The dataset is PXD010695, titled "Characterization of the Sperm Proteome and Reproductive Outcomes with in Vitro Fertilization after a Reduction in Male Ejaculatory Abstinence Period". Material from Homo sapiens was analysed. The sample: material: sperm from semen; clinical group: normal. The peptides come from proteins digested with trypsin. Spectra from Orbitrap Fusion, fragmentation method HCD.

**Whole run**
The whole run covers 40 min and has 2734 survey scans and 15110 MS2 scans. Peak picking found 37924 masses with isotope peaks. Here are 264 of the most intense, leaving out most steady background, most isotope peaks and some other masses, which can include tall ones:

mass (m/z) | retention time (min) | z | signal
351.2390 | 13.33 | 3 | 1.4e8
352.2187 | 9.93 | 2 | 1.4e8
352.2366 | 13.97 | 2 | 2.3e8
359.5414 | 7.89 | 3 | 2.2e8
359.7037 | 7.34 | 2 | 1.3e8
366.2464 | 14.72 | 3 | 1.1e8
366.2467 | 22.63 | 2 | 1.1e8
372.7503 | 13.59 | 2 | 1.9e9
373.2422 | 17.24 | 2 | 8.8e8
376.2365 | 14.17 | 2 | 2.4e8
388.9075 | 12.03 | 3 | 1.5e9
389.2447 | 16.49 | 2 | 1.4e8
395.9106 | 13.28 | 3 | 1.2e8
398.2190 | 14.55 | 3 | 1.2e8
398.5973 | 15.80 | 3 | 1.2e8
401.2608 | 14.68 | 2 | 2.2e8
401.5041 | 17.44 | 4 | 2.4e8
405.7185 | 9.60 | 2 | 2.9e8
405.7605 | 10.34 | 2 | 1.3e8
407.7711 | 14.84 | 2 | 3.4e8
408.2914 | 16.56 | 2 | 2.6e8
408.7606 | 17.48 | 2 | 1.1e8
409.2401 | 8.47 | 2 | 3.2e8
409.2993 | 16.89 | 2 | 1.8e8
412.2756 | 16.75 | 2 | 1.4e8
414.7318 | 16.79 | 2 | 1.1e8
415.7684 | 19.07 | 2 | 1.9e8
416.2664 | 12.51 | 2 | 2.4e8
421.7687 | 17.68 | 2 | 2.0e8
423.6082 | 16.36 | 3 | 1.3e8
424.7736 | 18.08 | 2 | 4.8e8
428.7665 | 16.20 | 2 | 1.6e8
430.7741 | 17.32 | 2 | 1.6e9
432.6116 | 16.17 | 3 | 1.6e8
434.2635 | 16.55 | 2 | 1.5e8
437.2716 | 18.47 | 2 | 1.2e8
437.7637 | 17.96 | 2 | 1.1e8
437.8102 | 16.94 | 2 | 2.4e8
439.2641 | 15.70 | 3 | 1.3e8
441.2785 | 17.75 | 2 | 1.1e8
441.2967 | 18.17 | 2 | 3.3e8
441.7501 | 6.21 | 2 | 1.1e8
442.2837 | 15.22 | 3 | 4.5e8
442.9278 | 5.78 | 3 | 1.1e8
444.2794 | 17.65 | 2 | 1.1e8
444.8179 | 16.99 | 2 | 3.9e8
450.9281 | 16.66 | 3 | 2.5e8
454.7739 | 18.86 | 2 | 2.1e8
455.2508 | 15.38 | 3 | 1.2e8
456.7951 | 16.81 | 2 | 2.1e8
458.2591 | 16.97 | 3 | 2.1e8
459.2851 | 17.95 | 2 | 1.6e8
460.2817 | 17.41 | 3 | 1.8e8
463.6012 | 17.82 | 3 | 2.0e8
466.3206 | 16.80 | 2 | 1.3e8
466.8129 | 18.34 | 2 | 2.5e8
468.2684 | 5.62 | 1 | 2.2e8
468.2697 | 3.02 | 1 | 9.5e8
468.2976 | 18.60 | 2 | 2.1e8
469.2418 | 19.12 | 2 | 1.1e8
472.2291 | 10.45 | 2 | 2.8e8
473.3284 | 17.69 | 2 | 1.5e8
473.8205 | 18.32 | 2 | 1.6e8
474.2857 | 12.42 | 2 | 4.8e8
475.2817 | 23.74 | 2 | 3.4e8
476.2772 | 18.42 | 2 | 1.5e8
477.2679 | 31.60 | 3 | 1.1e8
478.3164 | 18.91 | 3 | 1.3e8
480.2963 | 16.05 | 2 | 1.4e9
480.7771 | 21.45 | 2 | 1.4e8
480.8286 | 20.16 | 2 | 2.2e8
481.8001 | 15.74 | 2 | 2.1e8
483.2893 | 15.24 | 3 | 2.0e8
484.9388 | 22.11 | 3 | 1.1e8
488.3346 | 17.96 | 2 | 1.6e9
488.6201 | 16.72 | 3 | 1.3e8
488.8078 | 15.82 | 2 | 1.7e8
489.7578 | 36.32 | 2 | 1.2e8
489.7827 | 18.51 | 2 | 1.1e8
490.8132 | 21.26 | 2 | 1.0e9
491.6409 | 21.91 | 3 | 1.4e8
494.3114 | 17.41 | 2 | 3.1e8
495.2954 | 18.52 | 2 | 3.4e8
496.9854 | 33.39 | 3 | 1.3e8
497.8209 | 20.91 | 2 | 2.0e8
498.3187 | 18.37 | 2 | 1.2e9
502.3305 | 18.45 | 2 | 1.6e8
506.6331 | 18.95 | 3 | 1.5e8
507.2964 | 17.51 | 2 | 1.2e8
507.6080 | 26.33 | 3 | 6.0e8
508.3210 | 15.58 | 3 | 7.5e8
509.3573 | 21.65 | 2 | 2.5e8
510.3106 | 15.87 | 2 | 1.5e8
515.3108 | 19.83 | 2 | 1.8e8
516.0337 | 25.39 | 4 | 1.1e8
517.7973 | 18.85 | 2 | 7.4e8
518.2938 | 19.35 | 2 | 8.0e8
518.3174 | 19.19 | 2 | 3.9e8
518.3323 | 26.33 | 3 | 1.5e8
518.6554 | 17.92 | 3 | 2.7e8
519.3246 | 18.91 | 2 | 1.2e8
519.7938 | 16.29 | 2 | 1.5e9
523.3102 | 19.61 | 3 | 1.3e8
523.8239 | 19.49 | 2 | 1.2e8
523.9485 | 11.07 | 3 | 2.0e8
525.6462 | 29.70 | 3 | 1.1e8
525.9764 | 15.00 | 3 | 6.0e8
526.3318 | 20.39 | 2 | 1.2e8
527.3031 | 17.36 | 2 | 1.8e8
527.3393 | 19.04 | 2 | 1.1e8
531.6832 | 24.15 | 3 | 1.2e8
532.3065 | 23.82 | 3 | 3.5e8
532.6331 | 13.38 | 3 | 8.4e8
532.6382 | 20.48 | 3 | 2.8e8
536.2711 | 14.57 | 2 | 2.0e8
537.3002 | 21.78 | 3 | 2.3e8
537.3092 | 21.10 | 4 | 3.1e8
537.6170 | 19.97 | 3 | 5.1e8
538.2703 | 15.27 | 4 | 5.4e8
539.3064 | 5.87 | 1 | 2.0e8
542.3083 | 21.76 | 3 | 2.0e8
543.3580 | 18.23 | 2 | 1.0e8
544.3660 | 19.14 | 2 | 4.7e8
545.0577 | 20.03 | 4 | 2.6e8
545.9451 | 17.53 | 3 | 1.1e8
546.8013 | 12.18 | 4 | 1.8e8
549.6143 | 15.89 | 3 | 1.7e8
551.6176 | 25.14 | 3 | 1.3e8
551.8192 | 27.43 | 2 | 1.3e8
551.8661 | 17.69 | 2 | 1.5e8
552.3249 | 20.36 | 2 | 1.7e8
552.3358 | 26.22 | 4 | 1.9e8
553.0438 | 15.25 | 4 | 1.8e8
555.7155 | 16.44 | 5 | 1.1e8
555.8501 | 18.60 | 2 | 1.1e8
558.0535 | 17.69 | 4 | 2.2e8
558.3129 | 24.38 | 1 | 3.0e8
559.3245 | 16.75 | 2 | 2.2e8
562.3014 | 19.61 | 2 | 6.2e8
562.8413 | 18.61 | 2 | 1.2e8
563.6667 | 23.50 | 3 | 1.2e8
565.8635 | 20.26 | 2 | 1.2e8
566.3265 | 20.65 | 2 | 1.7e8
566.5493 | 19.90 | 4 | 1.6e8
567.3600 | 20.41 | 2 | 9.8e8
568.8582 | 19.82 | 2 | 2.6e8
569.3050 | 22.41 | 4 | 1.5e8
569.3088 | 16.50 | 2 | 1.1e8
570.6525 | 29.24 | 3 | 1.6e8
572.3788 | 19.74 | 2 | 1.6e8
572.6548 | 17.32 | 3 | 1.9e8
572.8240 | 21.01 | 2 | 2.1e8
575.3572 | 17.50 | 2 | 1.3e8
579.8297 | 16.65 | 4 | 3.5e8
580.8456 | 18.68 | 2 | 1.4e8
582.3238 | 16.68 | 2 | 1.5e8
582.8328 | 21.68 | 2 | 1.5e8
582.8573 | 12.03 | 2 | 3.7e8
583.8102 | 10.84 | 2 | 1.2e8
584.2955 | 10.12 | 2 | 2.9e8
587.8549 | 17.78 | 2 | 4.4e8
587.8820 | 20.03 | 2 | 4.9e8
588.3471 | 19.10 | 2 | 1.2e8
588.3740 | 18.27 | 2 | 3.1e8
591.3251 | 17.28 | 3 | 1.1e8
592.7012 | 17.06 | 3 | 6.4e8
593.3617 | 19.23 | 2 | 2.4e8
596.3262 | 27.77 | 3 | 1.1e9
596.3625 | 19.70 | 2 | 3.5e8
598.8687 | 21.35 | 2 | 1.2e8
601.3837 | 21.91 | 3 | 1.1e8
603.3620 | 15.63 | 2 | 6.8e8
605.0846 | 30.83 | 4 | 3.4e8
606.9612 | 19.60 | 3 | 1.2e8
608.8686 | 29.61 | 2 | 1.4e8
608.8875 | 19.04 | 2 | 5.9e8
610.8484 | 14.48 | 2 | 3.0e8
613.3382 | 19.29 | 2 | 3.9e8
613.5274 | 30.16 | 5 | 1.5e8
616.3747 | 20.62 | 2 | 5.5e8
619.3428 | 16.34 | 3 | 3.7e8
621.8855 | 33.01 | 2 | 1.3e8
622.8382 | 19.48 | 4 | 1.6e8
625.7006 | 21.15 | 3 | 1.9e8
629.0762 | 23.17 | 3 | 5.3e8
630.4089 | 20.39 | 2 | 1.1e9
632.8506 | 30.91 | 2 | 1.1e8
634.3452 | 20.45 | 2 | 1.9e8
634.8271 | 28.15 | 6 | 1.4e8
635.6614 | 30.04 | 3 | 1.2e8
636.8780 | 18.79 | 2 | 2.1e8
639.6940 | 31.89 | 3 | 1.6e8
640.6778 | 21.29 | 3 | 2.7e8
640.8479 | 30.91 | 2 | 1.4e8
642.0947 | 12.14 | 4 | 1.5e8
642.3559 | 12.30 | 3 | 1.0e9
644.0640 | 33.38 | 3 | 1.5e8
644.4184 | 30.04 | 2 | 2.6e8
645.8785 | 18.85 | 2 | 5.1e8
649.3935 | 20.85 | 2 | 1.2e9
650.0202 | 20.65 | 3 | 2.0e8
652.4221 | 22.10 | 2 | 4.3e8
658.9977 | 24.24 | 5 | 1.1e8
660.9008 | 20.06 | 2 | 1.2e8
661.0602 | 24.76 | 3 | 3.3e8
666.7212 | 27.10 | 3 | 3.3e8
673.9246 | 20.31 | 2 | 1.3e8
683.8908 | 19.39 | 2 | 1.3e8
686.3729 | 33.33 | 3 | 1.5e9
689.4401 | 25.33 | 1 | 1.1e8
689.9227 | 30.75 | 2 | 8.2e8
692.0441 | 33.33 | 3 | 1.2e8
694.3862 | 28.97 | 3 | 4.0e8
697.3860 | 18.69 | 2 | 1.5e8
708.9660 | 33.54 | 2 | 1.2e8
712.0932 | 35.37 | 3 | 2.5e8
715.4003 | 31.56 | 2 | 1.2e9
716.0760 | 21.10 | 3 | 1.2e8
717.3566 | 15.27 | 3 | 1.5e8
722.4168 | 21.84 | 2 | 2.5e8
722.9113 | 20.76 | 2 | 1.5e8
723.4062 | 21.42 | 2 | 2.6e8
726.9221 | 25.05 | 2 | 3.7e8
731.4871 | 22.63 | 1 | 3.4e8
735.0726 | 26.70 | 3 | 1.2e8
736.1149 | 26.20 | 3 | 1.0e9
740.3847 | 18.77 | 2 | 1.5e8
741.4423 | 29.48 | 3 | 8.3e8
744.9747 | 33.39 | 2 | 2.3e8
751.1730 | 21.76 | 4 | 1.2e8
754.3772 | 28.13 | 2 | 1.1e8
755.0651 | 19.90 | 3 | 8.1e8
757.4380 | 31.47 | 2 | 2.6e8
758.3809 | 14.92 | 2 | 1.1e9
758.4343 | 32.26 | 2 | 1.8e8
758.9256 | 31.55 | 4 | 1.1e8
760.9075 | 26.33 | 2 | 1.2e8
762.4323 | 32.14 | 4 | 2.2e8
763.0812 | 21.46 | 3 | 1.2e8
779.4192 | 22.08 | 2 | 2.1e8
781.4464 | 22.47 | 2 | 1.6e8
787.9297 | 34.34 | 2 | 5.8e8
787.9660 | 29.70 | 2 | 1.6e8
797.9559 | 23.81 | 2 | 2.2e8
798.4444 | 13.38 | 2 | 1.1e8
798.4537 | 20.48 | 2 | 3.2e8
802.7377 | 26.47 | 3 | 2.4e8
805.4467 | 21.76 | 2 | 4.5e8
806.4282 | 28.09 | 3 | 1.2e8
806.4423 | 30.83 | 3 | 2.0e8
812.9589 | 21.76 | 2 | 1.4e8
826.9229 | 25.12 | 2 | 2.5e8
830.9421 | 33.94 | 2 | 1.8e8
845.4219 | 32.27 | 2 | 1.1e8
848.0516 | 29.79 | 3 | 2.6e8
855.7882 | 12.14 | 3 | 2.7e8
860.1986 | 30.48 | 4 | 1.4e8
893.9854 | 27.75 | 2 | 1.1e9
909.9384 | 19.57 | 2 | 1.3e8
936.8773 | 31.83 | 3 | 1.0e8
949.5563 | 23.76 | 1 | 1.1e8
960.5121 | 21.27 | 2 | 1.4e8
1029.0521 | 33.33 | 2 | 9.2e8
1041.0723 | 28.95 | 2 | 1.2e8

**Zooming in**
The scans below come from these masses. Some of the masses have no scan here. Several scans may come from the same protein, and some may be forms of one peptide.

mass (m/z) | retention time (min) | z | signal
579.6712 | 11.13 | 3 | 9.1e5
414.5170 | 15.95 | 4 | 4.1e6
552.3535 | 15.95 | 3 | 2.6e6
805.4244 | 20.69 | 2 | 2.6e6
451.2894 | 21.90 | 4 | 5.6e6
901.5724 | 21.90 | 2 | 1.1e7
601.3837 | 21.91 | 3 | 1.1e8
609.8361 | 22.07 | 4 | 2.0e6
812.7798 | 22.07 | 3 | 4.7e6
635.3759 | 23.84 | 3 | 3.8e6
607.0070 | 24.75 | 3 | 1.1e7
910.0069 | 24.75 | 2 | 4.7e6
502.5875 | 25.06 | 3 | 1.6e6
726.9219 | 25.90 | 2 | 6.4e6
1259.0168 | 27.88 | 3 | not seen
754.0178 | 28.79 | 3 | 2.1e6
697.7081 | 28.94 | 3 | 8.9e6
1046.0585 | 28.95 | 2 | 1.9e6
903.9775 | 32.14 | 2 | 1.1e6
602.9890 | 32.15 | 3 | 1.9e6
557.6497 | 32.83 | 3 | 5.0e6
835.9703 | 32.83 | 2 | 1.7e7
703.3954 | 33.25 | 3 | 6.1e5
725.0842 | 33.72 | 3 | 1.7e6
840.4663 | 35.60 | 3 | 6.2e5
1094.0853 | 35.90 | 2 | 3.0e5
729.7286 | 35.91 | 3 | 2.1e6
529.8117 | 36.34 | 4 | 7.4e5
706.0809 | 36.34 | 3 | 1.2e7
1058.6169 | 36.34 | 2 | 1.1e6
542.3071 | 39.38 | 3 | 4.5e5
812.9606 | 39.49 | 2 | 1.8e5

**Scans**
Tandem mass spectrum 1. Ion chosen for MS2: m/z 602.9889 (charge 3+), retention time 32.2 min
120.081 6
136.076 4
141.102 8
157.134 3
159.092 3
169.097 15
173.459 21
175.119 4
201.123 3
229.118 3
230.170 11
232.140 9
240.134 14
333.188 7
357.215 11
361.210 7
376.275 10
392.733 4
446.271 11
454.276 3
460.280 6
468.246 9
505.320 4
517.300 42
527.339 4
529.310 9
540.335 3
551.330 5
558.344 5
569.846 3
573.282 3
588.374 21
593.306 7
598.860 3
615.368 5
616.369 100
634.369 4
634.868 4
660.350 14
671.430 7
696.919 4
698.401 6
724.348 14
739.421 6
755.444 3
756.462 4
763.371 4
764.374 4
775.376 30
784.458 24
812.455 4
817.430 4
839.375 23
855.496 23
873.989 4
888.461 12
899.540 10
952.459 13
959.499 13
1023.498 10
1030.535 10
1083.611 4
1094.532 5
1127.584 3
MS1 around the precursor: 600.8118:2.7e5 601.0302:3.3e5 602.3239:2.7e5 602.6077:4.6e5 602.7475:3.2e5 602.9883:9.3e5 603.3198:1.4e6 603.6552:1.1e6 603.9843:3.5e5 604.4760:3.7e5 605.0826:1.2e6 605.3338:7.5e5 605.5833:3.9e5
Candidate: [TMT6plex]-MVGVPAALDMM[Oxidation]LTGR
How sure: 95%
Explained peaks:
internal PA-CO 141.10
internal PA 169.10
y1 175.12
internal LD-CO 201.12
internal LD 229.12
cleaved tag 230.17
y2 232.14
internal PAA 240.13
y3 333.19
b1 361.21
y4 446.27
b2 460.28
internal PAALD 468.25
b3 517.30
y5-CH4SO 529.31
a4 588.37
y5 593.31
b4 616.37
y6-CH4SO 660.35
y6 724.35
a6 756.46
y7-CH4SO 775.38
b6 784.46
y7 839.38
b7 855.50
y8-CH4SO 888.46
y8 952.46
y9-CH4SO 959.50
y9 1023.50
y10-CH4SO 1030.54
b9 1083.61
y10 1094.53
y11-CH4SO 1127.58

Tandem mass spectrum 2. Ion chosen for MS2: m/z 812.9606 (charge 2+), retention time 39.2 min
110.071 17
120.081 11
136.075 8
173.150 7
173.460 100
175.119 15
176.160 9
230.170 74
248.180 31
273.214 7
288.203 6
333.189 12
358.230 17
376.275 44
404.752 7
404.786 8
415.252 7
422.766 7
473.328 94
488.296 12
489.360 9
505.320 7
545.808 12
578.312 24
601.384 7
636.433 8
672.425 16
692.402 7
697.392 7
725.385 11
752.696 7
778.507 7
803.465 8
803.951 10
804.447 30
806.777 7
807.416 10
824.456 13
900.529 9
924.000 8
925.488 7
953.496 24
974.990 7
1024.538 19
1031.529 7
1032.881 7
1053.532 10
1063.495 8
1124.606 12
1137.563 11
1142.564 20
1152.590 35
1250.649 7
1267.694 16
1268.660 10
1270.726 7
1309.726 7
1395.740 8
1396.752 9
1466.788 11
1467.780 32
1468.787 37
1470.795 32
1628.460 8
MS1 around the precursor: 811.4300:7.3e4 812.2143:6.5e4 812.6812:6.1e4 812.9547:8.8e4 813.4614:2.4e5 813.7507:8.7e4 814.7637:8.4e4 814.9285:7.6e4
Candidate: [TMT6plex]-QGYFVEAQPK[TMT6plex]
How sure: 99%
Explained peaks:
immonium F 120.08
immonium Y 136.08
cleaved tag 230.17
b1 358.23
y1 376.28
b2 415.25
y2 473.33
b3 578.31
y3 601.38
y4 672.43
a4 697.39
b4 725.39
precursor-H2O++ 803.95
precursor-NH3++ 804.45
b5-NH3 807.42
b5 824.46
y6 900.53
b6 953.50
b7 1024.54
b8 1152.59
y9-NH3 1250.65
y9 1267.69

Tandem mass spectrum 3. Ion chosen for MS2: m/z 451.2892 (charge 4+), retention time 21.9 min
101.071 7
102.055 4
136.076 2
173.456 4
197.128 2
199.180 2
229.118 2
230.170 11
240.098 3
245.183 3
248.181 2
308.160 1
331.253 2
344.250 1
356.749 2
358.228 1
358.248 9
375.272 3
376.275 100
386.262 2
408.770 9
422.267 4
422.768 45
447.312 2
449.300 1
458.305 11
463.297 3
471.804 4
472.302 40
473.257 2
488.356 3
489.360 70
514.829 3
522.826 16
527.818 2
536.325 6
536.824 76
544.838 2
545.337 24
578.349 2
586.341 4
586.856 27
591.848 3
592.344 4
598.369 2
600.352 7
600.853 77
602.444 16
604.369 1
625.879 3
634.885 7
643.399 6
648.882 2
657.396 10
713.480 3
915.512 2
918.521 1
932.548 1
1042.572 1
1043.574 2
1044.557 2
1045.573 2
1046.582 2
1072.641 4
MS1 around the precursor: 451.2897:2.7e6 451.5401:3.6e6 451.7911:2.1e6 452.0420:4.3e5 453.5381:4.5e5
Candidate: [TMT6plex]-QK[TMT6plex]EVEQLIK[TMT6plex]
How sure: 99%
Explained peaks:
immonium Q 101.07
immonium E 102.06
internal EV 229.12
cleaved tag 230.17
y2++ 245.18
b1 358.23
b2++ 358.25
y1 376.28
b3++ 422.77
b4-H2O++ 463.30
b4++ 472.30
y2 489.36
b5-H2O++ 527.82
b5++ 536.82
b6-H2O++ 591.85
b6-NH3++ 592.34
b6++ 600.85
y3 602.44
b7-NH3++ 648.88
b7++ 657.40
y4-NH3 713.48
b5 1072.64

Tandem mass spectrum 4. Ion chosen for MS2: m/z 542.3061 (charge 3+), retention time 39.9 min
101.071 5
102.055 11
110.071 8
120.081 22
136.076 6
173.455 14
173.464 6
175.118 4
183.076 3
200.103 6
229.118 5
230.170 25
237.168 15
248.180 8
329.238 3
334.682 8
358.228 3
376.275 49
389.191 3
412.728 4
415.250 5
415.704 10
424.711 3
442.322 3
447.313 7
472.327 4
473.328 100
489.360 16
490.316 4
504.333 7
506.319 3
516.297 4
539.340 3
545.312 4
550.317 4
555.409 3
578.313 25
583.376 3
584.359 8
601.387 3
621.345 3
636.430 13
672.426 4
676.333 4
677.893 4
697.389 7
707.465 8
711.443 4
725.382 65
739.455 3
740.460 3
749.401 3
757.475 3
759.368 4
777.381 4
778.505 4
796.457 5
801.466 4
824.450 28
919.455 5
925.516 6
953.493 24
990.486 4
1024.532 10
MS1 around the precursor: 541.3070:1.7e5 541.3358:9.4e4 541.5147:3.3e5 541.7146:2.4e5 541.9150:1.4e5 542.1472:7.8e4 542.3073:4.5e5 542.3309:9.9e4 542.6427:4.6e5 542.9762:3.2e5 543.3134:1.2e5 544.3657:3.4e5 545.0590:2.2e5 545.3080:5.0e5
The same neutral mass as scan 2, in a different charge state. Recurring here: that scan's b4, b5, b6, b7, y1, y2, y3 and y4.
Candidate: [TMT6plex]-QGYFVEAQPK[TMT6plex]
How sure: 99%
Explained peaks:
immonium Q 101.07
immonium E 102.06
immonium F 120.08
immonium Y 136.08
internal AQ 200.10
internal VE 229.12
cleaved tag 230.17
y2++ 237.17
b1 358.23
y1 376.28
b2 415.25
y2 473.33
a3 550.32
b3 578.31
y3-H2O 583.38
y3-NH3 584.36
y3 601.39
y4 672.43
a4 697.39
b4 725.38
a5 796.46
y5 801.47
b5 824.45
b6 953.49
b7 1024.53

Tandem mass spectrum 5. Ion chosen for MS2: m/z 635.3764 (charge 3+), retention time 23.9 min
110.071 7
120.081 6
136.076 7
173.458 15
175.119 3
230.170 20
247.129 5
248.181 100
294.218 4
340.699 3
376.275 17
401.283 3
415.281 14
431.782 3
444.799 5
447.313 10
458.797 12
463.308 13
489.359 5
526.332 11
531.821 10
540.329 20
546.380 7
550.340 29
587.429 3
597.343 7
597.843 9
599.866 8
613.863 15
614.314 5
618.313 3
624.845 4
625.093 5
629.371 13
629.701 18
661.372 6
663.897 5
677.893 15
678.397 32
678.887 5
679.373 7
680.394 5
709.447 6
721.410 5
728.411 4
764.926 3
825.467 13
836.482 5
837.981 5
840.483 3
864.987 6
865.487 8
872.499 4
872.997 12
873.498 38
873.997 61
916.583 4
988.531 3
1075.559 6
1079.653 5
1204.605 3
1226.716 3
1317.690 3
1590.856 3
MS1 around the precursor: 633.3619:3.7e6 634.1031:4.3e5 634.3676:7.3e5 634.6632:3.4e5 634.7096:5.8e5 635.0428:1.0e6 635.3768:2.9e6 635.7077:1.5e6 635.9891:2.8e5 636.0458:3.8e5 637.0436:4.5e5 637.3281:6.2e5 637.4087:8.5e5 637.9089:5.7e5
Candidate: [TMT6plex]-K[TMT6plex]LESYFQSSK[TMT6plex]
How sure: 99%
Explained peaks:
immonium F 120.08
immonium Y 136.08
cleaved tag 230.17
b1++ 294.22
y1 376.28
b3++ 415.28
b4++ 458.80
y2 463.31
b5-NH3++ 531.82
b5++ 540.33
y3 550.34
b1 587.43
b6++ 613.86
precursor-H2O+++ 629.37
precursor-NH3+++ 629.70
y4-NH3 661.37
b7++ 677.89
y4 678.40
b8++ 721.41
b9++ 764.93
y5 825.47
b4 916.58
y6 988.53
y7 1075.56
b5 1079.65
y8 1204.61
b6 1226.72
y9 1317.69

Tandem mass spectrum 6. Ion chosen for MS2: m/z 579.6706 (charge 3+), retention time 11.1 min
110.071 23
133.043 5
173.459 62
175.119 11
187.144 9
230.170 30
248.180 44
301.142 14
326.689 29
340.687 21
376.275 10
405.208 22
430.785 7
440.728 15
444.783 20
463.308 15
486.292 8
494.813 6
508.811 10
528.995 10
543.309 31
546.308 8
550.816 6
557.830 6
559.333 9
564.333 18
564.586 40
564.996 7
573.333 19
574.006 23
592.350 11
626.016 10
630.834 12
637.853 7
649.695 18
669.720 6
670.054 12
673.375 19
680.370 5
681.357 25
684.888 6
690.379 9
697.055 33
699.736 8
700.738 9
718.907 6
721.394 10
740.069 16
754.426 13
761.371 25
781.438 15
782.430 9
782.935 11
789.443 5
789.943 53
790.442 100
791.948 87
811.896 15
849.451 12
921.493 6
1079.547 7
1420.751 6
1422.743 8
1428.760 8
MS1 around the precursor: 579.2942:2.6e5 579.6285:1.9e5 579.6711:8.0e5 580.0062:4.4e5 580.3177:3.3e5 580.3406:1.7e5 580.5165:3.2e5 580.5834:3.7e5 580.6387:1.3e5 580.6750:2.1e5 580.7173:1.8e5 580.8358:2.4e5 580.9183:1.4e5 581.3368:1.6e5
Candidate: [TMT6plex]-AK[TMT6plex]TEQEESK[TMT6plex]
How sure: 99%
Explained peaks:
cleaved tag 230.17
y1 376.28
b4++ 444.78
y2 463.31
b5++ 508.81
b6-H2O++ 564.33
b6++ 573.33
y3 592.35
b7++ 637.85
y8++ 718.91
y4 721.39
y5 849.45
y7 1079.55

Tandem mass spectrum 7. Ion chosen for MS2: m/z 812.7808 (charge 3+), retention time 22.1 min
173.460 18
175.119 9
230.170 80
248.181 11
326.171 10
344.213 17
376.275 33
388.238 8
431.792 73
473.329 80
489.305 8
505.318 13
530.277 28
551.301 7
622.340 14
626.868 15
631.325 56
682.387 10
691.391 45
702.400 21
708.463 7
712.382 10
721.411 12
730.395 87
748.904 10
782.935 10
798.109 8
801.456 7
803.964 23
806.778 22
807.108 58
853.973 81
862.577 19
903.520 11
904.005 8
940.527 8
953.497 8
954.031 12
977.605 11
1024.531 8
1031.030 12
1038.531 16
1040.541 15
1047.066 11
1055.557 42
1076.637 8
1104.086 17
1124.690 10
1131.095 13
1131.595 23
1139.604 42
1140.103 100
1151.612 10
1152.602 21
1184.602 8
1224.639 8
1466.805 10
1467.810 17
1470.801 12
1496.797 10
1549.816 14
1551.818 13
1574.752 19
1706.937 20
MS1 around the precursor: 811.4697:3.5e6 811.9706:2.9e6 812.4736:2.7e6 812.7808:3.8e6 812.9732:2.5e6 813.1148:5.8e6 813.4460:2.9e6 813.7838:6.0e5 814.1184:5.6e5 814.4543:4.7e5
Candidate: [TMT6plex]-NGETVPIDEQFDK[TMT6plex]EK[TMT6plex]
How sure: 99%
Explained peaks:
cleaved tag 230.17
internal PID 326.17
b1 344.21
y1 376.28
y3++ 431.79
y4++ 489.31
y2 505.32
b3 530.28
y6++ 626.87
b4 631.33
y7-H2O++ 682.39
y7++ 691.39
a5 702.40
b5-H2O 712.38
b5 730.40
y8++ 748.90
precursor-H2O+++ 806.78
precursor-NH3+++ 807.11
y10++ 853.97
y3 862.58
b7 940.53
y12++ 954.03
y4 977.61
b14++ 1031.03
b8-NH3 1038.53
y14++ 1047.07
b8 1055.56
b9 1184.60
y8 1496.80
b12 1574.75
y10 1706.94
Probably mixed in: [TMT6plex]-ASYAVSETIPK[TMT6plex], charge 2, m/z 812.47; its peaks: b2 388.24, y2 473.33, b3 551.30, b4 622.34, b5 721.41, b9 1151.61

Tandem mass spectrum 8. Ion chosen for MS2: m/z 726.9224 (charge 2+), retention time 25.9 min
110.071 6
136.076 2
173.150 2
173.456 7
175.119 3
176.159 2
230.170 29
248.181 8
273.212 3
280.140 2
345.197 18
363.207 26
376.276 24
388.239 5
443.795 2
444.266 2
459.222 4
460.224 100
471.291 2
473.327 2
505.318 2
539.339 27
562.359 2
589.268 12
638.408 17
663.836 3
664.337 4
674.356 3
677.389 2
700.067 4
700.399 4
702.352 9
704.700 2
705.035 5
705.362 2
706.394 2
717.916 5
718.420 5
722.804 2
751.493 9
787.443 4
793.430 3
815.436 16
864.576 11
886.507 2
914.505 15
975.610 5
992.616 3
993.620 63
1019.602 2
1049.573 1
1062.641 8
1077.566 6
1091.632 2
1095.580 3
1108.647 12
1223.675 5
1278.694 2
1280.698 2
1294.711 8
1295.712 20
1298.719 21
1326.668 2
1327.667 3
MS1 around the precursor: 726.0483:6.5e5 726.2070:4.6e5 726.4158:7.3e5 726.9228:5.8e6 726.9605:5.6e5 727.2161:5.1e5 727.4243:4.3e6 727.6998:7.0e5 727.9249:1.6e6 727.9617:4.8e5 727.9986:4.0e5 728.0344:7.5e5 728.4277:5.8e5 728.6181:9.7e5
Candidate: [TMT6plex]-DN[Deamidated]ELLVYK[TMT6plex]
How sure: 99%
Explained peaks:
immonium Y 136.08
cleaved tag 230.17
b1 345.20
y1 376.28
b2 460.22
y2 539.34
b3 589.27
y3 638.41
a4 674.36
b4 702.35
precursor-H2O++ 717.92
precursor-H2O++ 13C 718.42
y4 751.49
a5 787.44
b5 815.44
y5 864.58
a6 886.51
b6 914.51
y6-H2O 975.61
y6 993.62
a7 1049.57
b7 1077.57
y7 1108.65

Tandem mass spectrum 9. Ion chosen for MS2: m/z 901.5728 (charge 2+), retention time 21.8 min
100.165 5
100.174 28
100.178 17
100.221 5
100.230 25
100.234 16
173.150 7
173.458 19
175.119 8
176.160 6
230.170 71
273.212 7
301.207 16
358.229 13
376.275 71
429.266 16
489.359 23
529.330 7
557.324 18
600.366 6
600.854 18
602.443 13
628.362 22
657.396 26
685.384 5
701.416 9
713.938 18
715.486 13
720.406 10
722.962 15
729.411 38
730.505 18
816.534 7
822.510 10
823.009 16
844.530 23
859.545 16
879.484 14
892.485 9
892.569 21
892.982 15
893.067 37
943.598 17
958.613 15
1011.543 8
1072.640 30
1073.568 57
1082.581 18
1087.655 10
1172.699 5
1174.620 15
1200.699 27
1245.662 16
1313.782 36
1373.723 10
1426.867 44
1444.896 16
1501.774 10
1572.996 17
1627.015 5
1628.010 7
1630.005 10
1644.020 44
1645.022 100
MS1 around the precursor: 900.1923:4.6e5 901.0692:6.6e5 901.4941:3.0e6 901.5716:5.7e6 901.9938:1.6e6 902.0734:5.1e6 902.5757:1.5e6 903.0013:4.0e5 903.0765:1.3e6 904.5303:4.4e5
The same neutral mass as scan 3, in a different charge state and at about the same time. The peaks in common include scan 3's b1, b5, b6++, b7++, y1, y2 and y3.
Candidate: [TMT6plex]-QK[TMT6plex]EVEQLIK[TMT6plex]
How sure: 99%
Explained peaks:
cleaved tag 230.17
b1 358.23
y1 376.28
y2 489.36
b6++ 600.85
y3 602.44
b7++ 657.40
b8++ 713.94
b2 715.49
y8++ 722.96
y4 730.51
a3 816.53
b3 844.53
y5 859.55
precursor-H2O++ 892.57
precursor-H2O++ 13C 893.07
b4 943.60
y6 958.61
b5 1072.64
y7 1087.66
a6 1172.70
b6 1200.70
b7 1313.78
b8 1426.87

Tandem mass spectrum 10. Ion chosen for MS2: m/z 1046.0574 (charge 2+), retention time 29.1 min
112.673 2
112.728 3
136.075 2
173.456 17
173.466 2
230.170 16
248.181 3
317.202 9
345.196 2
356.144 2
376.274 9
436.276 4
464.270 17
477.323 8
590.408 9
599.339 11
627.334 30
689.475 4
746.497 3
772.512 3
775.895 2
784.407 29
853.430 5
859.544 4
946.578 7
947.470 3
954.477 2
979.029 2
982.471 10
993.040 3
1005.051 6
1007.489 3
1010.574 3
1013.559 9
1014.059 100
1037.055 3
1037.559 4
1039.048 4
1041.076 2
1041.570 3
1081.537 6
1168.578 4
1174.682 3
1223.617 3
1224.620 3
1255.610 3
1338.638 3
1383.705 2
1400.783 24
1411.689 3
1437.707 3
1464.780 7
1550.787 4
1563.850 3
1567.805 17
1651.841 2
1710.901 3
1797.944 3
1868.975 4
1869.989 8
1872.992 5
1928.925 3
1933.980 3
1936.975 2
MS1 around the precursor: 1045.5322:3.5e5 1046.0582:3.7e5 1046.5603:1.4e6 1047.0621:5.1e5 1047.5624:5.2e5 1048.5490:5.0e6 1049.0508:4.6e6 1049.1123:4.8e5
Candidate: [TMT6plex]-SFYPEEVSSM[Oxidation]VLTK[TMT6plex]
How sure: 99%
Explained peaks:
immonium Y 136.08
cleaved tag 230.17
b1 317.20
internal PEE 356.14
y1 376.27
a2 436.28
b2 464.27
y2 477.32
y3 590.41
a3 599.34
b3 627.33
y4 689.48
y5-CH4SO 772.51
b5 853.43
y6-CH4SO 859.54
y7-CH4SO 946.58
a6 954.48
b6 982.47
y7 1010.57
precursor-CH4SO++ 1014.06
precursor-H2O++ 1037.06
precursor-H2O++ 13C 1037.56
b7 1081.54
b8 1168.58
y9-CH4SO 1174.68
b9 1255.61
b10-CH4SO 1338.64
y11-CH4SO 1400.78
b11-CH4SO 1437.71
y11 1464.78
b12-CH4SO 1550.79
y12-CH4SO 1563.85
b13-CH4SO 1651.84

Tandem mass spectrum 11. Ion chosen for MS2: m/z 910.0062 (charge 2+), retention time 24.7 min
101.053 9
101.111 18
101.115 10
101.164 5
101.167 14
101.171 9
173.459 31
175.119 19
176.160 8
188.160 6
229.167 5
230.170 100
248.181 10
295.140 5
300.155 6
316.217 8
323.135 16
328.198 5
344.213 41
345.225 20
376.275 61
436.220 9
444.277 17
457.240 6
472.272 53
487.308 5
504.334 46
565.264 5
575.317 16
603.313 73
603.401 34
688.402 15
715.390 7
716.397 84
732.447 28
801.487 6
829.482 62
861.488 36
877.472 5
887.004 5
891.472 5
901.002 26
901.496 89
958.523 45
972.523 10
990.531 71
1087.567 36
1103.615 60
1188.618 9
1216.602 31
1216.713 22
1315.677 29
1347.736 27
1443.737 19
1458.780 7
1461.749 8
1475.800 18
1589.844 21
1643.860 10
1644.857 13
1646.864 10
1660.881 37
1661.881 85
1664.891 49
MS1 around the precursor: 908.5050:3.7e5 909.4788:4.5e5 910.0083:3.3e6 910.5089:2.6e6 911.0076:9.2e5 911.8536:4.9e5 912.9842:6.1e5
Candidate: [TMT6plex]-NQMLIEEEVQK[TMT6plex]
How sure: 99%
Explained peaks:
cleaved tag 230.17
a1 316.22
b1 344.21
y1 376.28
a2 444.28
b2 472.27
y2-NH3 487.31
y2 504.33
a3 575.32
b3 603.31
y3 603.40
a4 688.40
b4 716.40
y4 732.45
a5 801.49
b5 829.48
y5 861.49
precursor-H2O++ 901.00
precursor-NH3++ 901.50
b6 958.52
y6-H2O 972.52
y6 990.53
b7 1087.57
y7 1103.62
a8 1188.62
b8 1216.60
b9 1315.68
y9 1347.74
b10 1443.74
y10-NH3 1458.78
y10 1475.80

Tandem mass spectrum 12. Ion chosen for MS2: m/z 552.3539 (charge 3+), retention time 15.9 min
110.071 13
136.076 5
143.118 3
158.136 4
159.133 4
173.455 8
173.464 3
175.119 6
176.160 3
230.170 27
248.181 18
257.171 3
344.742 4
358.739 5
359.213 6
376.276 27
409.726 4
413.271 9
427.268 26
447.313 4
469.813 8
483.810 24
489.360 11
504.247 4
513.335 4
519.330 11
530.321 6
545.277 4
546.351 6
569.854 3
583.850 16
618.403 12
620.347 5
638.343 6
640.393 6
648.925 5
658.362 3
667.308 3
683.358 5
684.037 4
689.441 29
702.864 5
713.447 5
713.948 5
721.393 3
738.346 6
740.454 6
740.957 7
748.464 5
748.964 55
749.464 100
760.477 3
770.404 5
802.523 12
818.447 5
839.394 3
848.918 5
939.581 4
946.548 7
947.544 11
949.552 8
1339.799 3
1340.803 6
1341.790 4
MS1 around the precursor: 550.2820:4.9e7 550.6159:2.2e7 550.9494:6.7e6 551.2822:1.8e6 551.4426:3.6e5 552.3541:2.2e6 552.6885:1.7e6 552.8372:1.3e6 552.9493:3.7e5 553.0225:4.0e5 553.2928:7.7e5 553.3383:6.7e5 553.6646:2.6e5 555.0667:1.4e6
Candidate: [TMT6plex]-EK[TMT6plex]HLAEIK[TMT6plex]
How sure: 99%
Explained peaks:
immonium H 110.07
cleaved tag 230.17
b2++ 358.74
b1 359.21
y1 376.28
b3++ 427.27
b4++ 483.81
y2 489.36
b5++ 519.33
precursor-H2O+++ 546.35
b6++ 583.85
y3 618.40
b7++ 640.39
y7++ 648.93
y4 689.44
y5 802.52
y6 939.58

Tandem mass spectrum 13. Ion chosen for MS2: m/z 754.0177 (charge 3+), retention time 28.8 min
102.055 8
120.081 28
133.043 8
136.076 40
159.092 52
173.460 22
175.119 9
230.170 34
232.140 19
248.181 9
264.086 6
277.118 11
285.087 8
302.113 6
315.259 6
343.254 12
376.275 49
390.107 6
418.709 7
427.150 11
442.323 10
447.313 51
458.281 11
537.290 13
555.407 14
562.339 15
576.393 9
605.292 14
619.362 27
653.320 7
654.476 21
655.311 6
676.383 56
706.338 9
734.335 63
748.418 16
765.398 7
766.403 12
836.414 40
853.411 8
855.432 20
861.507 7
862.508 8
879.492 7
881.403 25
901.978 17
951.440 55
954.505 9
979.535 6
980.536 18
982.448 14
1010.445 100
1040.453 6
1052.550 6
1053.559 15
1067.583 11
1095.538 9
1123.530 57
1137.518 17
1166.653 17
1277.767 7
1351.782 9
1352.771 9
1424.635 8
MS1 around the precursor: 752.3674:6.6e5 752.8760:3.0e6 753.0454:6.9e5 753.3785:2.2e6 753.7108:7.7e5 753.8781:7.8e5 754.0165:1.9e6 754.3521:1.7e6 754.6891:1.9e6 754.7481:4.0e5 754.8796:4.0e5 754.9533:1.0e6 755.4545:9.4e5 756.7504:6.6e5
Candidate: [TMT6plex]-GTGC[Carbamidomethyl]EFELWDC[Carbamidomethyl]GGDAK[TMT6plex]
How sure: 99%
Explained peaks:
immonium E 102.06
immonium F 120.08
immonium C(cam) 133.04
immonium W 159.09
cleaved tag 230.17
internal EF 277.12
internal WD 302.11
y1 376.28
internal DC[Carbamidomethyl]GG 390.11
y6++ 418.71
y2 447.31
y3 562.34
b4 605.29
y4 619.36
y5 676.38
a5 706.34
b5 734.34
y6 836.41
a6 853.41
b6 881.40
y7 951.44
a7 982.45
b7 1010.45
a8 1095.54
b8 1123.53
y8 1137.52
b10 1424.64
Probably mixed in: [TMT6plex]-IVIVPSLNPDGR, charge 2, m/z 754.95; its peaks: y1 175.12, y2 232.14, b2 442.32, b3 555.41, b4 654.48, y8 855.43, y9 954.51, y10 1067.58, y11 1166.65, b10 1277.77

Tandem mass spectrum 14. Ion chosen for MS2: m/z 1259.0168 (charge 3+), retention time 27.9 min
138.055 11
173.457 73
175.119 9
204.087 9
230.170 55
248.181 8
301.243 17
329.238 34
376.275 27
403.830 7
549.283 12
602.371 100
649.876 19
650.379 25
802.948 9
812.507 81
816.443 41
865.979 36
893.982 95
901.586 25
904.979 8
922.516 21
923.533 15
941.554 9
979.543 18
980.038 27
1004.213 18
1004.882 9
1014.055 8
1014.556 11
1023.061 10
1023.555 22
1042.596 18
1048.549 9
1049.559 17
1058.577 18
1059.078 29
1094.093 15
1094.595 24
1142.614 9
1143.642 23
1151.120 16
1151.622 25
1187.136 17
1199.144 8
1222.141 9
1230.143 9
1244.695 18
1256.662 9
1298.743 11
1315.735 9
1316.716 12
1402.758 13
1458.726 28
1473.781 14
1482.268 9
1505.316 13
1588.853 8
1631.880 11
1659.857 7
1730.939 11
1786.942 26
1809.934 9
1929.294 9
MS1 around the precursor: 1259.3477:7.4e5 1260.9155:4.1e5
Candidate: [TMT6plex]-VGGTK[TMT6plex]PAGGDFGEVLNSAANASATTTEPLPEK[TMT6plex] as its M+1 isotope
How sure: 95%
Close rivals: [TMT6plex]-VGGTK[TMT6plex]PAGGDFGEVLNSAAN[Deamidated]ASATTTEPLPEK[TMT6plex] (5%)
Either deamidation, or the instrument picked a heavier isotope.
Explained peaks, assuming the first:
cleaved tag 230.17
a1 301.24
b1 329.24
y1 376.28
y3 602.37
b10++ 649.88
b10++ 13C 650.38
y5 812.51
b13++ 816.44
b14++ 865.98
b5 901.59
b15++ 922.52
y6-H2O 923.53
y6 941.55
b16++ 979.54
b16++ 13C 980.04
b17-H2O++ 1014.06
b17-NH3++ 1014.56
b17++ 1023.06
b17++ 13C 1023.56
y7 1042.60
b18-H2O++ 1049.56
b18++ 1058.58
b18++ 13C 1059.08
b19++ 1094.09
b19++ 13C 1094.60
b20-NH3++ 1142.61
y8 1143.64
b20++ 1151.12
b20++ 13C 1151.62
b22++ 1230.14
y9 1244.70
b23-H2O++ 1256.66
b10 1298.74
y10 1315.74
y11 1402.76
y12 1473.78
b13 1631.88
b14 1730.94

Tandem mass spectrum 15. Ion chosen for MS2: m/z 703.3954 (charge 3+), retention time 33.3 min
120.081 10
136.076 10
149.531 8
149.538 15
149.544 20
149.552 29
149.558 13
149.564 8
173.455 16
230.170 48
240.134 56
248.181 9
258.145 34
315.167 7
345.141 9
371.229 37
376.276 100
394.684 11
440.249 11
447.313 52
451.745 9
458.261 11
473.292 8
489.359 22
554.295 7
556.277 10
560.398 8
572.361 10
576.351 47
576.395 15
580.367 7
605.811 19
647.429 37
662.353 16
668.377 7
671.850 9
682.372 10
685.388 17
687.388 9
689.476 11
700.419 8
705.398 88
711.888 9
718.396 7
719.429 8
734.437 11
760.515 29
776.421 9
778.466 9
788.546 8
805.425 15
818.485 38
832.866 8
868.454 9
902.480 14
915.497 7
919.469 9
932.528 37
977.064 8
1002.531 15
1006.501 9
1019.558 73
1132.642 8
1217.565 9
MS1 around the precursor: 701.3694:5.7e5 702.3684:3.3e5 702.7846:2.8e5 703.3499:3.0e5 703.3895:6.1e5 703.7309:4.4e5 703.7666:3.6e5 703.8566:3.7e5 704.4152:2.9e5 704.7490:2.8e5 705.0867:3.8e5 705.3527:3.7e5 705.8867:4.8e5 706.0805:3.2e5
Candidate: K[TMT6plex]DLNSDMDSILASLK[TMT6plex]
How sure: 85%
Close rivals: [TMT6plex]-KDLNSDMDSILASLK[TMT6plex] (15%)
Too few site-determining ions to place the modification firmly.
Explained peaks, assuming the first:
cleaved tag 230.17
internal LNS 315.17
y1 376.28
b6++ 451.75
b2 473.29
y2 489.36
y3 576.40
y4 647.43
b4 700.42
y5 760.52
b6 902.48
b9-H2O 1217.57

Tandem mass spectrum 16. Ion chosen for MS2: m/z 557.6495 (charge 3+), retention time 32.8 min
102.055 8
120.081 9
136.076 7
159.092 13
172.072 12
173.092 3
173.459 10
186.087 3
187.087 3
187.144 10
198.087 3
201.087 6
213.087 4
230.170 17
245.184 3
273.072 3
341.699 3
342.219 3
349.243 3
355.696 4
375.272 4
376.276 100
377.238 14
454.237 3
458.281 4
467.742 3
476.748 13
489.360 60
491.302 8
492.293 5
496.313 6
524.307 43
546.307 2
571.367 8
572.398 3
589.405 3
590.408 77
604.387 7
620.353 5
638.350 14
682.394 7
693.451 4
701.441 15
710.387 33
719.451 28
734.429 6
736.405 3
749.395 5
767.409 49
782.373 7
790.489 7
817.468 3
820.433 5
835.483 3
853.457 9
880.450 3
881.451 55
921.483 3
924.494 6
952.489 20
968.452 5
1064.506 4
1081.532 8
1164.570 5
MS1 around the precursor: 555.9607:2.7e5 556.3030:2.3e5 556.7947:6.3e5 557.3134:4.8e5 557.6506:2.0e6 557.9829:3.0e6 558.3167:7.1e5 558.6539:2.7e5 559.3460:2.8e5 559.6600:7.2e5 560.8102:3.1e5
Candidate: [TMT6plex]-FFWGNAETLK[TMT6plex]
How sure: 99%
Explained peaks:
immonium E 102.06
immonium F 120.08
immonium W 159.09
internal GN 172.07
internal AE-CO 173.09
internal NA 186.09
internal AE 201.09
cleaved tag 230.17
y2++ 245.18
a1 349.24
y1 376.28
b1 377.24
y2 489.36
a2 496.31
b2 524.31
y3-H2O 572.40
y3 590.41
a3 682.39
y4-H2O 701.44
b3 710.39
y4 719.45
b4-H2O 749.40
b4 767.41
y5 790.49
a5 853.46
b5 881.45
a6 924.49
b6 952.49
b7-NH3 1064.51
b7 1081.53
b8-H2O 1164.57

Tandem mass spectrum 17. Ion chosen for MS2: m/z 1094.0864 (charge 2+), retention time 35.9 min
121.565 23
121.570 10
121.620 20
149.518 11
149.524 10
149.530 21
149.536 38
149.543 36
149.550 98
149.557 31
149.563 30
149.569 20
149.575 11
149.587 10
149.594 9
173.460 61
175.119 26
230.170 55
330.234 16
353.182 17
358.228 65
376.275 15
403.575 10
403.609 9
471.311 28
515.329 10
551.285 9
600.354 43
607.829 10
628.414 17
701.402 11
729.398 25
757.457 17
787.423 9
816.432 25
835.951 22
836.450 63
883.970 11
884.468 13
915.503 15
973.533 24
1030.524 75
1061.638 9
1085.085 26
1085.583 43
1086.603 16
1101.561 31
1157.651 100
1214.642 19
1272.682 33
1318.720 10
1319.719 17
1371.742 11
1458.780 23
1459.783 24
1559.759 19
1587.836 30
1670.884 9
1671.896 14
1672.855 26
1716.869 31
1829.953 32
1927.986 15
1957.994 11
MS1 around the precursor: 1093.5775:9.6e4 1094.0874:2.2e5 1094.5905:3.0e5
Candidate: [TMT6plex]-QLEESVDALSEELVQLR
How sure: 99%
Explained peaks:
y1 175.12
cleaved tag 230.17
a1 330.23
b1 358.23
b2 471.31
y4 515.33
b3 600.35
y5 628.41
a4 701.40
b4 729.40
y6 757.46
b5 816.43
b6 915.50
y8 973.53
b7 1030.52
precursor-H2O++ 1085.09
precursor-NH3++ 1085.58
y9 1086.60
b8 1101.56
y10 1157.65
b9 1214.64
y11 1272.68
y12 1371.74
y13 1458.78
y13 13C 1459.78
b12 1559.76
y14 1587.84
b13 1672.86
y15 1716.87
y16 1829.95

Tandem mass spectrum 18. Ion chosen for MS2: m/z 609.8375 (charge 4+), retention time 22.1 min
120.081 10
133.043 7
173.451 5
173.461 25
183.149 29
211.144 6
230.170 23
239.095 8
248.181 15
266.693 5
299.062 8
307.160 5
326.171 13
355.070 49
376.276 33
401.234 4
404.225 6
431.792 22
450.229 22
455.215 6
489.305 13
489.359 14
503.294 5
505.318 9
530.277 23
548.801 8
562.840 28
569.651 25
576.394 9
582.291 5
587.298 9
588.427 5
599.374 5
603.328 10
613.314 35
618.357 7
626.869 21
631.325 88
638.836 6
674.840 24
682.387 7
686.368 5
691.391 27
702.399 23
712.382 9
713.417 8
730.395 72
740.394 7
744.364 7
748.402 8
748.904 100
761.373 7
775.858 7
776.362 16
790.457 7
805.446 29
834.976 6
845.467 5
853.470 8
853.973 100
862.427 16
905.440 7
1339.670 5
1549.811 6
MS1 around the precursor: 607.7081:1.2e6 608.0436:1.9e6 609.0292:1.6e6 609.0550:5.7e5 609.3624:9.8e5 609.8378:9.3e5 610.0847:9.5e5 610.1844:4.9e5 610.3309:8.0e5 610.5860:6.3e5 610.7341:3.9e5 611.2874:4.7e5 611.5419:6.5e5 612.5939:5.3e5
Same neutral mass as scan 7, at another charge and at about the same time. Recurring here: that scan's y1, y2, y3++, y4++, y6++, y7++, y8++ and y10++.
Candidate: [TMT6plex]-NGETVPIDEQFDK[TMT6plex]EK[TMT6plex]
How sure: 99%
Explained peaks:
immonium F 120.08
internal PI-CO 183.15
internal PI 211.14
cleaved tag 230.17
internal PID 326.17
y1 376.28
b2 401.23
y3++ 431.79
internal PIDE 455.22
y4++ 489.31
y2 505.32
b3 530.28
y5++ 562.84
y10+++ 569.65
a4 603.33
b4-H2O 613.31
y6-NH3++ 618.36
y6++ 626.87
b4 631.33
y7-H2O++ 682.39
y7++ 691.39
a5 702.40
b5-H2O 712.38
b5 730.40
y8-NH3++ 740.39
y8++ 748.90
y9++ 805.45
y10-NH3++ 845.47
y10++ 853.97

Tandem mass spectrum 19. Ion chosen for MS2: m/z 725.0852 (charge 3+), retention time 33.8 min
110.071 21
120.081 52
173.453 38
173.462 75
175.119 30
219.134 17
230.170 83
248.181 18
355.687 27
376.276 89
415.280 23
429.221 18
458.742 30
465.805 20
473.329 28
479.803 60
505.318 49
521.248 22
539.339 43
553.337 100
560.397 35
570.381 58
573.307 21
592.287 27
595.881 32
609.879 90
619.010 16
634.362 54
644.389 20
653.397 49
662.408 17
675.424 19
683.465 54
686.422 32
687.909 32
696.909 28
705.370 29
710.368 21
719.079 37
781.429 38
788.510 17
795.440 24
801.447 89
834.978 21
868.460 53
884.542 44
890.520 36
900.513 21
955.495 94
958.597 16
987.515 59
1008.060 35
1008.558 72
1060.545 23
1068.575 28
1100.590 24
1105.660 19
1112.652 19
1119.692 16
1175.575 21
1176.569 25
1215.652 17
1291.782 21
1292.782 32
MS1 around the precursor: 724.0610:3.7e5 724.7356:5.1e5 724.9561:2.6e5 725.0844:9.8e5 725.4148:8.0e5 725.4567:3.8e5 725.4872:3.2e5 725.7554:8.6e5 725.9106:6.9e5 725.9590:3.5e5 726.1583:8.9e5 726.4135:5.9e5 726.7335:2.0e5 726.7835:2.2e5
Candidate: [TMT6plex]-K[TMT6plex]IEEFLSSFEEK[TMT6plex]
How sure: 99%
Explained peaks:
immonium F 120.08
cleaved tag 230.17
y1 376.28
b3++ 415.28
b4++ 479.80
y2 505.32
b5++ 553.34
b6++ 609.88
y3 634.36
b7-H2O++ 644.39
b7++ 653.40
b8-H2O++ 687.91
b8++ 696.91
precursor-H2O+++ 719.08
y4 781.43
y5 868.46
y6 955.50
b4 958.60
y7 1068.58
b5 1105.66
y8 1215.65

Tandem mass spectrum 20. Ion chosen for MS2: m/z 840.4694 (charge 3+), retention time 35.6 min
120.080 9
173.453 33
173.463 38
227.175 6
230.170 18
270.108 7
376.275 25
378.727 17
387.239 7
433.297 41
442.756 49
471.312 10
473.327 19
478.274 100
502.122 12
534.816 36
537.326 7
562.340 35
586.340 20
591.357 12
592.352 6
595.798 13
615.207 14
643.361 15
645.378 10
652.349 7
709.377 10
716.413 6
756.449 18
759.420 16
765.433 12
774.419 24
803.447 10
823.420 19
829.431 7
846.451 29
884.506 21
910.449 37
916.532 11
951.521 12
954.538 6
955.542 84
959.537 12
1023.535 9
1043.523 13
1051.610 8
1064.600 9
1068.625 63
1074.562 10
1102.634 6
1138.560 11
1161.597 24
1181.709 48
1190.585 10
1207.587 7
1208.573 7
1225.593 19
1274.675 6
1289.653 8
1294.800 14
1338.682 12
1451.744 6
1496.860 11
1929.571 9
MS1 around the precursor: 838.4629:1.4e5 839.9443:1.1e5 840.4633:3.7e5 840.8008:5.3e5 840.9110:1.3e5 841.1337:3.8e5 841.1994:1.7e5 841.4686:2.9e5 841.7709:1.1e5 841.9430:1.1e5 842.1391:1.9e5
Candidate: [TMT6plex]-LQN[Deamidated]GLQALLISDLSNM[Oxidation]EGK[TMT6plex]
How sure: 99%
Explained peaks:
internal LL 227.18
cleaved tag 230.17
y1 376.28
y2 433.30
b2 471.31
y3 562.34
b3 586.34
b4 643.36
y4-CH4SO 645.38
y4 709.38
b5 756.45
y5-CH4SO 759.42
y12-NH3++ 774.42
y5 823.42
y6-CH4SO 846.45
b6 884.51
y6 910.45
b7 955.54
y7-CH4SO 959.54
y7 1023.54
b8 1068.63
y8-CH4SO 1074.56
y8 1138.56
y9-CH4SO 1161.60
b9 1181.71
y9-H2O 1207.59
y9-NH3 1208.57
y9 1225.59
y10-CH4SO 1274.68
b10 1294.80
y10 1338.68
b12 1496.86

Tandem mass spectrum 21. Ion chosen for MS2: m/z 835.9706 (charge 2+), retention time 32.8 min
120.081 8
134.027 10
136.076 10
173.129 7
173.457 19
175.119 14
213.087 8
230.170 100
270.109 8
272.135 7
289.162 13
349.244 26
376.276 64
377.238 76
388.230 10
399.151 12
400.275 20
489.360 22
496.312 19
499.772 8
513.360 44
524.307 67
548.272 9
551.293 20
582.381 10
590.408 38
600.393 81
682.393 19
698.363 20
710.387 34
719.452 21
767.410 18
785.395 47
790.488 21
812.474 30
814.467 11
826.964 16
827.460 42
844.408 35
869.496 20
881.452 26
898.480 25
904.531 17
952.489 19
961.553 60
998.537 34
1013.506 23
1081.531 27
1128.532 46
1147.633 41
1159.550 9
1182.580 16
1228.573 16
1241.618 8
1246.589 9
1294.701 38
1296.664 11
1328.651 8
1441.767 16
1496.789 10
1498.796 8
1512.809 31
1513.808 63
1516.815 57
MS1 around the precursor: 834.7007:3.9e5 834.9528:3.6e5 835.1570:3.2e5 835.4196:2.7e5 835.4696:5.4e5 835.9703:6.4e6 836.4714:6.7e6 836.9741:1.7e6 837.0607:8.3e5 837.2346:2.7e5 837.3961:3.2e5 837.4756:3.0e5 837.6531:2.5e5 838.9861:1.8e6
The same neutral mass as scan 16, at another charge and at about the same time. The peaks in common include that scan's b5, b6, b7, y1, y2, y3, y4 and y5.
Candidate: [TMT6plex]-FFWGNAETLK[TMT6plex]
How sure: 99%
Explained peaks:
immonium F 120.08
cleaved tag 230.17
a1 349.24
y1 376.28
b1 377.24
y2 489.36
a2 496.31
b2 524.31
y3 590.41
a3 682.39
b3 710.39
y4 719.45
b4 767.41
y5 790.49
precursor-H2O++ 826.96
precursor-NH3++ 827.46
b5 881.45
y6 904.53
b6 952.49
y7 961.55
b7 1081.53
y8 1147.63
b8 1182.58
y9 1294.70

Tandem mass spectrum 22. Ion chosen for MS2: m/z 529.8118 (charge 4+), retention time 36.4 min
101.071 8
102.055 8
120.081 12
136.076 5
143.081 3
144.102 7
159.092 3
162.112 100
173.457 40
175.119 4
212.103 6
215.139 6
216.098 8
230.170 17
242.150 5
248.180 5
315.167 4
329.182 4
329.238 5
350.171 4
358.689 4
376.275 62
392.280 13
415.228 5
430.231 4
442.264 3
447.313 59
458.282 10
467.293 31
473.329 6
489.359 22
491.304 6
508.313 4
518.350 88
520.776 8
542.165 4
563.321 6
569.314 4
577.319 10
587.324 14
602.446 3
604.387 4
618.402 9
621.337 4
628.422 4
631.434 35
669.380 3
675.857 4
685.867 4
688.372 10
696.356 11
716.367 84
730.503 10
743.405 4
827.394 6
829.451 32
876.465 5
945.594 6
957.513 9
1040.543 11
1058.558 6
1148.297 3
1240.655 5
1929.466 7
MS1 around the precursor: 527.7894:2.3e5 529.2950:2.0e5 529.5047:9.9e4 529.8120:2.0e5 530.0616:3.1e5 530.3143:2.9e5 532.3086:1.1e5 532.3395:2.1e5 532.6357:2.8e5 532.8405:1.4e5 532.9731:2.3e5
Candidate: [TMT6plex]-VEEEIQTLSQVLAAK[TMT6plex]
How sure: 99%
Explained peaks:
immonium Q 101.07
immonium E 102.06
internal AA 143.08
internal TL 215.14
internal SQ 216.10
cleaved tag 230.17
internal IQ 242.15
internal SQV 315.17
internal LSQ 329.18
b1 329.24
y1 376.28
internal QTLS 430.23
y2 447.31
b2 458.28
y3 518.35
b3-H2O 569.31
b3 587.32
y4 631.43
a4 688.37
b4 716.37
y5 730.50
b5 829.45
y7 945.59
b6 957.51
b7-H2O 1040.54
b7 1058.56
b9-H2O 1240.66

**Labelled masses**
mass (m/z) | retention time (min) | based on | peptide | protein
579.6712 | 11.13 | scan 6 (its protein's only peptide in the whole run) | [TMT6plex]-AK[TMT6plex]TEQEESK[TMT6plex] | ADAM30 (rests on one peptide)
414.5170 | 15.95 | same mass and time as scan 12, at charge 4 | [TMT6plex]-EK[TMT6plex]HLAEIK[TMT6plex] | TPD52
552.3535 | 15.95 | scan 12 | [TMT6plex]-EK[TMT6plex]HLAEIK[TMT6plex] | TPD52
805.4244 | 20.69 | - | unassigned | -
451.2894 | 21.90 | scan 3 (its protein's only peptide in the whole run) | [TMT6plex]-QK[TMT6plex]EVEQLIK[TMT6plex] | PSMA4 (rests on one peptide)
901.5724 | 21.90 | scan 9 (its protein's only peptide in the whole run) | [TMT6plex]-QK[TMT6plex]EVEQLIK[TMT6plex] | PSMA4 (rests on one peptide)
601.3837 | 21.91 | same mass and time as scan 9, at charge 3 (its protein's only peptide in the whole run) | [TMT6plex]-QK[TMT6plex]EVEQLIK[TMT6plex] | PSMA4 (rests on one peptide)
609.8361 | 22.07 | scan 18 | [TMT6plex]-NGETVPIDEQFDK[TMT6plex]EK[TMT6plex] | KIF5B
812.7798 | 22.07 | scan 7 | [TMT6plex]-NGETVPIDEQFDK[TMT6plex]EK[TMT6plex] | KIF5B
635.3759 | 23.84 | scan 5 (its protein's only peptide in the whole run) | [TMT6plex]-K[TMT6plex]LESYFQSSK[TMT6plex] | DTX3L (rests on one peptide)
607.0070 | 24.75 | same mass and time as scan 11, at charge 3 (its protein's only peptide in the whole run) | [TMT6plex]-NQMLIEEEVQK[TMT6plex] | UCHL5 (rests on one peptide)
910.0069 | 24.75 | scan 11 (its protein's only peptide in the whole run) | [TMT6plex]-NQMLIEEEVQK[TMT6plex] | UCHL5 (rests on one peptide)
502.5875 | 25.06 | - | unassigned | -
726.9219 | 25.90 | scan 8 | [TMT6plex]-DN[Deamidated]ELLVYK[TMT6plex] | APCS
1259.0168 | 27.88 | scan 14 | [TMT6plex]-VGGTK[TMT6plex]PAGGDFGEVLNSAANASATTTEPLPEK[TMT6plex] as its M+1 isotope | TPD52
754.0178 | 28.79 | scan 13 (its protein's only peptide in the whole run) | [TMT6plex]-GTGC[Carbamidomethyl]EFELWDC[Carbamidomethyl]GGDAK[TMT6plex] | IFT22 (rests on one peptide)
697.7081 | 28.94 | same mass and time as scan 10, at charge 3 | [TMT6plex]-SFYPEEVSSM[Oxidation]VLTK[TMT6plex] | HSPA8
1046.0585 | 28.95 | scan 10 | [TMT6plex]-SFYPEEVSSM[Oxidation]VLTK[TMT6plex] | HSPA8
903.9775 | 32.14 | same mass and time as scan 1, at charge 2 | [TMT6plex]-MVGVPAALDMM[Oxidation]LTGR | HADHA
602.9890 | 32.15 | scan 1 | [TMT6plex]-MVGVPAALDMM[Oxidation]LTGR | HADHA
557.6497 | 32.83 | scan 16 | [TMT6plex]-FFWGNAETLK[TMT6plex] | NRDC
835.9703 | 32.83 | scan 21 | [TMT6plex]-FFWGNAETLK[TMT6plex] | NRDC
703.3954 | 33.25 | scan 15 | K[TMT6plex]DLNSDMDSILASLK[TMT6plex] (site uncertain) | HADHA
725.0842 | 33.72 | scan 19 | [TMT6plex]-K[TMT6plex]IEEFLSSFEEK[TMT6plex] | NRDC
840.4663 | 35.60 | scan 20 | [TMT6plex]-LQN[Deamidated]GLQALLISDLSNM[Oxidation]EGK[TMT6plex] | NRDC
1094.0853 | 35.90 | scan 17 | [TMT6plex]-QLEESVDALSEELVQLR | KIF5B
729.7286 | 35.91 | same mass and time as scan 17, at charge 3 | [TMT6plex]-QLEESVDALSEELVQLR | KIF5B
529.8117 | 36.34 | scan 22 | [TMT6plex]-VEEEIQTLSQVLAAK[TMT6plex] | TPD52
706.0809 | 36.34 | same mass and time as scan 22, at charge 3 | [TMT6plex]-VEEEIQTLSQVLAAK[TMT6plex] | TPD52
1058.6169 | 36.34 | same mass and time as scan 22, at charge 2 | [TMT6plex]-VEEEIQTLSQVLAAK[TMT6plex] | TPD52
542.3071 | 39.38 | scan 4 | [TMT6plex]-QGYFVEAQPK[TMT6plex] | APCS
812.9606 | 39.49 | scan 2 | [TMT6plex]-QGYFVEAQPK[TMT6plex] | APCS

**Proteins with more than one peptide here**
- Scans 1 and 15: 2 peptides of Trifunctional enzyme subunit alpha, mitochondrial (HADHA, P40939). These scans cover residues 191-205 and 646-660 of its 763 residues.
- Scans 2, 4 and 8: 2 peptides of Serum amyloid P-component (APCS, P02743). These scans cover residues 77-84 and 140-149 of its 223 residues.
- Scans 7, 17 and 18: 2 peptides of Kinesin-1 heavy chain (KIF5B, P33176). These scans cover residues 370-384 and 659-675 of its 963 residues.
- Scans 12, 14 and 22: 3 peptides of Tumor protein D52 (TPD52, P55327). These scans cover residues 86-108 and 188-219 of its 224 residues.
- Scans 16, 19, 20 and 21: 3 peptides of Nardilysin (NRDC, O43847). These scans cover residues 118-136, 343-352 and 994-1005 of its 1151 residues.